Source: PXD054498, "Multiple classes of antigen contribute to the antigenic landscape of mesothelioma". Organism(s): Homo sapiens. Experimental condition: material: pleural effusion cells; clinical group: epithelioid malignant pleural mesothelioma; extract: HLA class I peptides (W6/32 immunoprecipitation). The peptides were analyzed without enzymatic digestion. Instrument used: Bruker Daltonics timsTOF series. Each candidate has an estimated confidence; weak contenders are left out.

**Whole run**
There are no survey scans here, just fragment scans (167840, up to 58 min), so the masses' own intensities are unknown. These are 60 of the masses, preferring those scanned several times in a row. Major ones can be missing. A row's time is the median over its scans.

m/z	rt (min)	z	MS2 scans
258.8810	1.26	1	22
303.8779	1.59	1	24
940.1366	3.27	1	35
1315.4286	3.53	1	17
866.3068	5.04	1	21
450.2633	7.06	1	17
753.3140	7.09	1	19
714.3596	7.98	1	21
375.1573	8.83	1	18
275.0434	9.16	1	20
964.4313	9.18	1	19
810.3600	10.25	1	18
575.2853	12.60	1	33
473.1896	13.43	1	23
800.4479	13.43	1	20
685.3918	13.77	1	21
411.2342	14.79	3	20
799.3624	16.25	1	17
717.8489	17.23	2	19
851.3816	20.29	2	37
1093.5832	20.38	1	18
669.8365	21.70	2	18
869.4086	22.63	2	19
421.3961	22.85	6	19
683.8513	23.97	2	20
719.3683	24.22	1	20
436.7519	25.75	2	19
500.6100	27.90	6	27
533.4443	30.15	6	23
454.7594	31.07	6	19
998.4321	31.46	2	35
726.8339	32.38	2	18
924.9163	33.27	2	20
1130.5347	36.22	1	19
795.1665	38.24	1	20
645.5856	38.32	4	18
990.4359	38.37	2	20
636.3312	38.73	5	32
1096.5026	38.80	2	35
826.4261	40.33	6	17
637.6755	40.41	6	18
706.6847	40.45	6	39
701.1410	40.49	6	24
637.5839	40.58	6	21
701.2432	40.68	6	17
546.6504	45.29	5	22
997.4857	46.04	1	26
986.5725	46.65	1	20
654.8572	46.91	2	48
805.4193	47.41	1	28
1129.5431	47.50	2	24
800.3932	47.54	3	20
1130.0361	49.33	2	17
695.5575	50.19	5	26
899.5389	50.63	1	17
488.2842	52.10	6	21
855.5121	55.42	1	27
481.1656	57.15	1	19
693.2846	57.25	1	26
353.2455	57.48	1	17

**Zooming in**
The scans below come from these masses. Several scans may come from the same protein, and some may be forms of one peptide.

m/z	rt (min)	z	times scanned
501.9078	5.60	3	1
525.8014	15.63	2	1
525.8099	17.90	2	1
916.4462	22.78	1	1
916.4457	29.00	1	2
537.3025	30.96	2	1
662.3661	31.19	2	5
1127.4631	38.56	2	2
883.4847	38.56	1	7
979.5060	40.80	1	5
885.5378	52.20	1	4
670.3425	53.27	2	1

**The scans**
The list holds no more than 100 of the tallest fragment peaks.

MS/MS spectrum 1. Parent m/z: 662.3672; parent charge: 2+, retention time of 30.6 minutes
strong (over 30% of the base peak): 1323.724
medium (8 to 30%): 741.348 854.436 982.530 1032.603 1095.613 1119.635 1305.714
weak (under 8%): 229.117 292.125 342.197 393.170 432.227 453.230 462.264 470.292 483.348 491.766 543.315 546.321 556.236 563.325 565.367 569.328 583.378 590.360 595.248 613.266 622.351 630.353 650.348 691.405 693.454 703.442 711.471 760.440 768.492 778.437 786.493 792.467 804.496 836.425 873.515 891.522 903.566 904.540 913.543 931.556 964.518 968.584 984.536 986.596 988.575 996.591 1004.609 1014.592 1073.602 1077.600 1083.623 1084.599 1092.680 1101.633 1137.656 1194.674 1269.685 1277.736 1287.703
Peaks accounted for: b2 at 229.117, y2 at 292.125, b3 at 342.197, y3 at 393.170, LKGY internal at 462.264, b4 at 470.292, y8(2+) at 491.766, y4 at 556.236, b5-18 at 565.367, b5 at 583.378, y5-18 at 595.248, b6-18 at 693.454, b6 at 711.471, y6 at 741.348, b7 at 768.492, y7-18 at 836.425, y7 at 854.436, a8 at 903.566, b8-18 at 913.543, b8 at 931.556, y8-18 at 964.518, y8 at 982.530, a9 at 1004.609, b9-18 at 1014.592, b9 at 1032.603, y9-18 at 1077.600, y9 at 1095.613, b10-18 at 1101.633, b10 at 1119.635, y10 at 1194.674, p at 1323.724
Candidate peptides:
- EVIKLKGYTSW	firm, 99%
Source protein: L-lactate dehydrogenase A chain (LDHA, P00338)

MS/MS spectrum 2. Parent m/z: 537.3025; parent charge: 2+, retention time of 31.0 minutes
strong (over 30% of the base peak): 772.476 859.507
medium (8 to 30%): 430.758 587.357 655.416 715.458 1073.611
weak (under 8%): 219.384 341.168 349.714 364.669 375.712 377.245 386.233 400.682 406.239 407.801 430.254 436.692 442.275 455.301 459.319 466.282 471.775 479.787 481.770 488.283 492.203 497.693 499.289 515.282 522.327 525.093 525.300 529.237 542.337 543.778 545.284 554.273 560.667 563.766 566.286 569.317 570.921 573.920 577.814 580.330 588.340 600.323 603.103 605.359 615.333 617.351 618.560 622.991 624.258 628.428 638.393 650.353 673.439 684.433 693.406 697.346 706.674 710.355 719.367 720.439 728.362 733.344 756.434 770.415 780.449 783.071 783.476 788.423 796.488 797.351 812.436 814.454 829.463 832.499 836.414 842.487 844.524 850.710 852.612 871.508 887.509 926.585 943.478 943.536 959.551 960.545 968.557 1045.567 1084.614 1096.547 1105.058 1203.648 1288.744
Peaks accounted for: y5-17(2+) at 349.714, SGKL internal at 386.233, y7(2+) at 430.254, GKLR internal at 455.301, y8(2+) at 479.787, y4 at 587.357, b6 at 600.323, y5 at 715.458, b7 at 756.434, y6 at 772.476, y7-17 at 842.487, y7 at 859.507, p at 1073.611
Candidate peptides:
- DVSGKLRIW	firm, 99%
Source protein: WD repeat-containing protein 1 (WDR1, O75083)

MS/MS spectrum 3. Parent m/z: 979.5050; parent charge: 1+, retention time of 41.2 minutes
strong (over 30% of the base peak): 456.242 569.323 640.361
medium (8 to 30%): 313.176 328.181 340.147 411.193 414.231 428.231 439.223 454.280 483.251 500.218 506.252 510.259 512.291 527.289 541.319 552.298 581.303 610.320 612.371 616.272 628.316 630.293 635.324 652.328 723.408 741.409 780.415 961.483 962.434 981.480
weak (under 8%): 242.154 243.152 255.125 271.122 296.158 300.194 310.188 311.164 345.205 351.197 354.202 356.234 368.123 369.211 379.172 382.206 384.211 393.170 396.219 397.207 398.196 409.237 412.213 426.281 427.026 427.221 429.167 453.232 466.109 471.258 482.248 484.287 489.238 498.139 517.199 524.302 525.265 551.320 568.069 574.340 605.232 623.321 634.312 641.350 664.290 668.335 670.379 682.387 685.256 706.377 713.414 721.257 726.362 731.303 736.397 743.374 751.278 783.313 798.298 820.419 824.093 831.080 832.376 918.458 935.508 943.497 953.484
Peaks accounted for: a3 at 300.194, b3 at 328.181, y3 at 340.147, y4-18 at 393.170, QLAT internal at 414.231, b4-17 at 439.223, b4 at 456.242, y5-18 at 506.252, b5-18 at 551.320, b5-17 at 552.298, b5 at 569.323, a6 at 612.371, y6-18 at 634.312, b6 at 640.361, y6 at 652.328, a7 at 713.414, b7-18 at 723.408, b7 at 741.409, b8-18 at 780.415, p-18 at 961.483
Candidate peptides:
- DVIQLATGY	firm, 99%
Source protein: Phospholipid phosphatase-related protein type 3 (PLPPR3, Q6T4P5)

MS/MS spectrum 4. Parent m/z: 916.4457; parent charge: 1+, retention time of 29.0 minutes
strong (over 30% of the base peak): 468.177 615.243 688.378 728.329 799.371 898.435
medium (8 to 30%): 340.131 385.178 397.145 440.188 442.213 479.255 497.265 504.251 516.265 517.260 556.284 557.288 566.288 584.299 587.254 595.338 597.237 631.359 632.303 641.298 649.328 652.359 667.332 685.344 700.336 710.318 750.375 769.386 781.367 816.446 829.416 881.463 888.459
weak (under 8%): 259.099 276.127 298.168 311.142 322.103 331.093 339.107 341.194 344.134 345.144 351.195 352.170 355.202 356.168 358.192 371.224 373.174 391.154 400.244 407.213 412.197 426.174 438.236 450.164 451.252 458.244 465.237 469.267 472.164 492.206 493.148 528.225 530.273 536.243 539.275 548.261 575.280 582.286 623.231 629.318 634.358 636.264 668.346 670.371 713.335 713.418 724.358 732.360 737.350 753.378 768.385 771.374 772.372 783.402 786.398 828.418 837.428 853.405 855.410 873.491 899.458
Peaks accounted for: b3 at 340.131, DGAF internal at 391.154, b4 at 397.145, a5 at 440.188, b5-18 at 450.164, b5 at 468.177, a6 at 587.254, b6-18 at 597.237, b6 at 615.243, a7 at 700.336, b7-18 at 710.318, b7 at 728.329, a8 at 771.374, b8-18 at 781.367, b8 at 799.371, y8 at 829.416, p-18 at 898.435
Candidate peptides:
- SHDGAFLAV	firm, 99%
Source protein: WD repeat-containing protein 1 (WDR1, O75083)

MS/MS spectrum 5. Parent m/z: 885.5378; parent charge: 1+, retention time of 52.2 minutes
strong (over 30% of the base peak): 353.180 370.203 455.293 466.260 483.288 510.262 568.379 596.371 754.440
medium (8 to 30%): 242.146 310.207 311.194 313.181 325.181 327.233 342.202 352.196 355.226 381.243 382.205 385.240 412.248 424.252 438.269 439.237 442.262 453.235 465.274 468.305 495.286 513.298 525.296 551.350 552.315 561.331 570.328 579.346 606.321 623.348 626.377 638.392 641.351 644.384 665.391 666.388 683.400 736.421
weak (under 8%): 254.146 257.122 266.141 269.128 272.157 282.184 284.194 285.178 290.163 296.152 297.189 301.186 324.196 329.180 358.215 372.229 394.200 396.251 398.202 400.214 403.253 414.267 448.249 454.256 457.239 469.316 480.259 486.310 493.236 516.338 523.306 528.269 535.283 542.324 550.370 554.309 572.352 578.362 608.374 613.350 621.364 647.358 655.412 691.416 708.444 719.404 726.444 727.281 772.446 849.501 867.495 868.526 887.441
Peaks accounted for: b2 at 242.146, QAG internal at 257.122, y3-18 at 272.157, GLL internal at 284.194, y3 at 290.163, b3 at 313.181, b4-18 at 352.196, b4-17 at 353.180, AGLL internal at 355.226, b4 at 370.203, y4-18 at 385.240, y4 at 403.253, a5 at 455.293, b5-18 at 465.274, b5-17 at 466.260, b5 at 483.288, y5 at 516.338, a6 at 568.379, b6-18 at 578.362, b6-17 at 579.346, b6 at 596.371, y7-18 at 626.377, y7 at 644.384, a7 at 655.412, b7-18 at 665.391, b7-17 at 666.388, b7 at 683.400, a8 at 726.444, b8-18 at 736.421, b8 at 754.440, y8 at 772.446, p-18 at 867.495, p-17 at 868.526
Candidate peptides:
- IQAGLLSAL	firm, 99%
Source protein: Bax inhibitor 1 (TMBIM6, P55061)

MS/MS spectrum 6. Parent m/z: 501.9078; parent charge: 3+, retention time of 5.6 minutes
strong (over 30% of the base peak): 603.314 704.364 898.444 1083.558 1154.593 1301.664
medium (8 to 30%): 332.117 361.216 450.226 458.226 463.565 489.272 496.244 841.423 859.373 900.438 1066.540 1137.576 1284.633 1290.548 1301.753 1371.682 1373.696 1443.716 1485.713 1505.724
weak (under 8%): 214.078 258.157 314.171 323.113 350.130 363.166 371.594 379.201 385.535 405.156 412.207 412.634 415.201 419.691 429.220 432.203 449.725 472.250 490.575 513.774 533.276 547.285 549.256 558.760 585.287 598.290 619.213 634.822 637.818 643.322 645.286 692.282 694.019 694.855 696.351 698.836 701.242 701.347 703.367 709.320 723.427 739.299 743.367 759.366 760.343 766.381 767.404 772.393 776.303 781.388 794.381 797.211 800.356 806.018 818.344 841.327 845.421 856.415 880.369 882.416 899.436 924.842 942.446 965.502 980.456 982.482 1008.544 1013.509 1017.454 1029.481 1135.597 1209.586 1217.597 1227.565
Peaks accounted for: b3-18 at 332.117, b3 at 350.130, y3 at 361.216, SFAG internal at 363.166, y11(3+) at 385.535, y7-18(2+) at 412.207, y8(2+) at 449.725, y13(3+) at 463.565, y4-17 at 472.250, y4 at 489.272, y9(2+) at 513.774, y10-18(2+) at 533.276, y5 at 603.314, b7-18 at 645.286, y13(2+) at 694.855, y6 at 704.364, b8 at 800.356, y7 at 841.423, y8 at 898.444, y8 isotope at 899.436, y10-17 at 1066.540, y10 at 1083.558, y11-17 at 1137.576, y11 at 1154.593, y12-17 at 1284.633, y12 at 1301.664, y13-17 at 1371.682
Candidate peptides:
- DSFAGKGHTNQVSR	firm, 99%
Source protein: WD repeat-containing protein 1 (WDR1, O75083)

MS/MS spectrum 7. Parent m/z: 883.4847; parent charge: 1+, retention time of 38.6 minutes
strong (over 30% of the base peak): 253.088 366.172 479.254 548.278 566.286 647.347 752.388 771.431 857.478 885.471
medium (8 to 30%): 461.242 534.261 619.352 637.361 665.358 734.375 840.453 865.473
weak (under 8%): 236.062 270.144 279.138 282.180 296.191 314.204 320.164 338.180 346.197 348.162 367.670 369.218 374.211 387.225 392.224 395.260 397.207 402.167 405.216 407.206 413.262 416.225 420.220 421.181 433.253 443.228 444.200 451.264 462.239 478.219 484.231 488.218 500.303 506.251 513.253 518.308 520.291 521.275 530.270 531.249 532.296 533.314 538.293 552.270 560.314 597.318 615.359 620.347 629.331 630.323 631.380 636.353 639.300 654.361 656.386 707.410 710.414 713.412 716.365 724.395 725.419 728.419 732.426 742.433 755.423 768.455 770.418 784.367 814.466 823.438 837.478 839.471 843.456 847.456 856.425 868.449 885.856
Peaks accounted for: b2 at 253.088, LLS-18 internal at 296.191, LLS internal at 314.204, a3 at 338.180, b3 at 366.172, y4-18 at 387.225, y4 at 405.216, a4 at 451.264, b4-18 at 461.242, b4-18 isotope at 462.239, b4 at 479.254, y5-18 at 500.303, y5 at 518.308, a5 at 538.293, b5-18 at 548.278, b5 at 566.286, y6 at 631.380, a6 at 637.361, b6-18 at 647.347, b6 at 665.358, a7 at 724.395, b7-18 at 734.375, b7 at 752.388, y7 at 768.455, p-18 at 865.473
Candidate peptides:
- DHLLSVSL	firm, 99%
Source protein: WD repeat-containing protein 1 (WDR1, O75083)

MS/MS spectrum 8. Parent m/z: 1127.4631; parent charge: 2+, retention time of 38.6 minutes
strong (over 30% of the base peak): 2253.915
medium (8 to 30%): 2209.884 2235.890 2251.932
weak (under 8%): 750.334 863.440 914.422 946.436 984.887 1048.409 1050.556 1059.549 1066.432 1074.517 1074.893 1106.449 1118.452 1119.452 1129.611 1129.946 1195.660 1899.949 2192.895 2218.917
Peaks accounted for: none made
Candidate peptides: unknown

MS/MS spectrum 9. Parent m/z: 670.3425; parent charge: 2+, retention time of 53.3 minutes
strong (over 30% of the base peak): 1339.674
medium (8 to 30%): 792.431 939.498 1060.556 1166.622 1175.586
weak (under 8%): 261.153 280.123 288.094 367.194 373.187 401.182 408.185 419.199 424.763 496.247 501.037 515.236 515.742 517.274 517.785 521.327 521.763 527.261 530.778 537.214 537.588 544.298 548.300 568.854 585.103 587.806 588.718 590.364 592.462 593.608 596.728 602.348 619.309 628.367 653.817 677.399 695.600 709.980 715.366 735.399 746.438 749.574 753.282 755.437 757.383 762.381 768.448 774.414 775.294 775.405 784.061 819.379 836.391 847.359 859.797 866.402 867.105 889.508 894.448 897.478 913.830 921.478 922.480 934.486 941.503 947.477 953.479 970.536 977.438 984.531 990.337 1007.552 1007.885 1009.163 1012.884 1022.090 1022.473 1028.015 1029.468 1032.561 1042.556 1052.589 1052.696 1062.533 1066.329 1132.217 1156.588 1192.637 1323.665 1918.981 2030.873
Peaks accounted for: y2 at 280.123, b2 at 288.094, a3 at 373.187, b3 at 401.182, FDR internal at 419.199, y8-18(2+) at 517.785, b8-18(2+) at 521.763, b8(2+) at 530.778, b9(2+) at 587.806, y5 at 677.399, y6-18 at 774.414, y6-17 at 775.405, y6 at 792.431, b6 at 819.379, y7-18 at 921.478, y7-17 at 922.480, y7 at 939.498, b7 at 947.477, a8 at 1032.561, b8-18 at 1042.556, y8 at 1052.589, b8 at 1060.556, b9-18 at 1156.588, y9 at 1166.622, p at 1339.674
Candidate peptides:
- [Acetyl]-MNIFDRKINF	firm, 99%
Source protein: Bax inhibitor 1 (TMBIM6, P55061)

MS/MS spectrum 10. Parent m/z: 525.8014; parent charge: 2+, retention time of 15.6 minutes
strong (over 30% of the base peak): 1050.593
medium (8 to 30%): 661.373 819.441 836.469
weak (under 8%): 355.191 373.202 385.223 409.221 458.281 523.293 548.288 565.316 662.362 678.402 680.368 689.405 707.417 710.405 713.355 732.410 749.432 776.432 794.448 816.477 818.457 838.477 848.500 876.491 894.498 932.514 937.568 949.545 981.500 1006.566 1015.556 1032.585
Peaks accounted for: b4-18 at 355.191, b4 at 373.202, y3-17 at 385.223, y4-17 at 548.288, y4 at 565.316, y5-17 at 661.373, y5 at 678.402, y6-17 at 732.410, y6 at 749.432, y7-18 at 818.457, y7-17 at 819.441, y7 at 836.469, a8 at 848.500, b8 at 876.491, y8-17 at 932.514, y8 at 949.545, p at 1050.593
Candidate peptides:
- TLSALYARR	firm, 99%
Source protein: Bax inhibitor 1 (TMBIM6, P55061)

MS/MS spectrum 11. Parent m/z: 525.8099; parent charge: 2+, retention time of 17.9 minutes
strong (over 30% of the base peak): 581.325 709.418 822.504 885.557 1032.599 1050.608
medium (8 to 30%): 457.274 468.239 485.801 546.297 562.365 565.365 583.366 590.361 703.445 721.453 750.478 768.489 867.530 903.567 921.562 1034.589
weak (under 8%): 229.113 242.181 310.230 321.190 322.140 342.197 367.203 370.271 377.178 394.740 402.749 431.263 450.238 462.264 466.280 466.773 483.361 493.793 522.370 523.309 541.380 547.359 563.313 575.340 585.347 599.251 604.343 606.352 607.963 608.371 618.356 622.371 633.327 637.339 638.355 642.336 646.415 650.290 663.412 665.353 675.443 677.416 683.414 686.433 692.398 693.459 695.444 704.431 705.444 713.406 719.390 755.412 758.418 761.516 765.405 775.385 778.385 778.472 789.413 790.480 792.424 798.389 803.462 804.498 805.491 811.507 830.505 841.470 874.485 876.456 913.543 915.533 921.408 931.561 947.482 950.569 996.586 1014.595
Compared with scan 1, the neutral mass is about 273.11 Da lighter. Recurring here: scan 1's b2, b3, b5, b7 and b8. Shifted by that mass: scan 1's y6 to 468.239 (y4 here), y7 to 581.325 (y5 here), y8 to 709.418 (y6 here), y9 to 822.504 (y7 here), y10 to 921.562 (y8 here).
Peaks accounted for: b2 at 229.113, IK internal at 242.181, y3-18 at 322.140, b3 at 342.197, KLK internal at 370.271, y7-18(2+) at 402.749, y4-18 at 450.238, b8-18(2+) at 457.274, LKGY internal at 462.264, b8(2+) at 466.280, y4 at 468.239, IKLK internal at 483.361, y5-18 at 563.313, b5-18 at 565.365, y5 at 581.325, b5 at 583.366, y6-17 at 692.398, b6-18 at 693.459, y6 at 709.418, b7-18 at 750.478, b7 at 768.489, y7-18 at 804.498, y7-17 at 805.491, y7 at 822.504, y8-18 at 903.567, b8-18 at 913.543, y8 at 921.562, b8 at 931.561, p at 1050.608
Candidate peptides:
- EVIKLKGYT	firm, 99%
Source protein: L-lactate dehydrogenase A chain (LDHA, P00338) (or a close relative)

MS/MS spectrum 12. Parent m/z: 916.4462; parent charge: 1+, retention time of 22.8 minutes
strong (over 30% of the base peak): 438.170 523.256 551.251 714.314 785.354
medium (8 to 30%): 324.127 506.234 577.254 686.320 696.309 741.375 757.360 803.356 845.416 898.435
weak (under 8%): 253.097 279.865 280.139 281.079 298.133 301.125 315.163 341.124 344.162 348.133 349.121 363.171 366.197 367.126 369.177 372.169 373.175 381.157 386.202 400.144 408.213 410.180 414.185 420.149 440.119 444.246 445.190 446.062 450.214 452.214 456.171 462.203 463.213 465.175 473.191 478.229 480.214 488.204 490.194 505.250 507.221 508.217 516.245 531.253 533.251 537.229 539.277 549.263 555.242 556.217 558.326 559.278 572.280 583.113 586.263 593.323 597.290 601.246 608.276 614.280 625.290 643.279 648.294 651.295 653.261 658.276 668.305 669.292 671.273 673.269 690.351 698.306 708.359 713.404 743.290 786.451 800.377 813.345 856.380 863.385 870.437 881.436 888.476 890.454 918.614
Peaks accounted for: b3 at 324.127, y3 at 366.197, b4 at 381.157, a5 at 410.180, b5 at 438.170, a6 at 523.256, b6-18 at 533.251, b6 at 551.251, y6 at 593.323, a7 at 686.320, y7-18 at 690.351, b7-18 at 696.309, y7 at 708.359, b7 at 714.314, a8 at 757.360, b8 at 785.354, y8 at 845.416, p-18 at 898.435
Candidate peptides:
- AHDGGIYAI	firm, 99%
Source protein: WD repeat-containing protein 1 (WDR1, O75083)

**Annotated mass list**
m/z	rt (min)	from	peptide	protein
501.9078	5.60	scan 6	DSFAGKGHTNQVSR	WDR1
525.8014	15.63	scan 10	TLSALYARR	TMBIM6
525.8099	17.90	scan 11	EVIKLKGYT	LDHA (or a close relative)
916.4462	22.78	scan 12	AHDGGIYAI	WDR1
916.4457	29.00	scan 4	SHDGAFLAV	WDR1
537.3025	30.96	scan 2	DVSGKLRIW	WDR1
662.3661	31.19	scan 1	EVIKLKGYTSW	LDHA
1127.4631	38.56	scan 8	unknown	-
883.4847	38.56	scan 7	DHLLSVSL	WDR1
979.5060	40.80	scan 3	DVIQLATGY	PLPPR3
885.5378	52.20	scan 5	IQAGLLSAL	TMBIM6
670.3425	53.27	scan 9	[Acetyl]-MNIFDRKINF	TMBIM6

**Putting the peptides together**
- Scans 1 and 11: 2 peptides of L-lactate dehydrogenase A chain (LDHA, P00338). These scans cover residues 240-250 of its 332 residues. 1 of the peptides could also come from a close relative.
- Scans 2, 4, 6, 7 and 12: 5 peptides of WD repeat-containing protein 1 (WDR1, O75083). These scans cover residues 77-85, 232-240, 290-297, 357-370 and 498-506 of its 606 residues.
- Scans 5, 9 and 10: 3 peptides of Bax inhibitor 1 (TMBIM6, P55061). These scans cover residues 1-10, 54-62 and 129-137 of its 237 residues.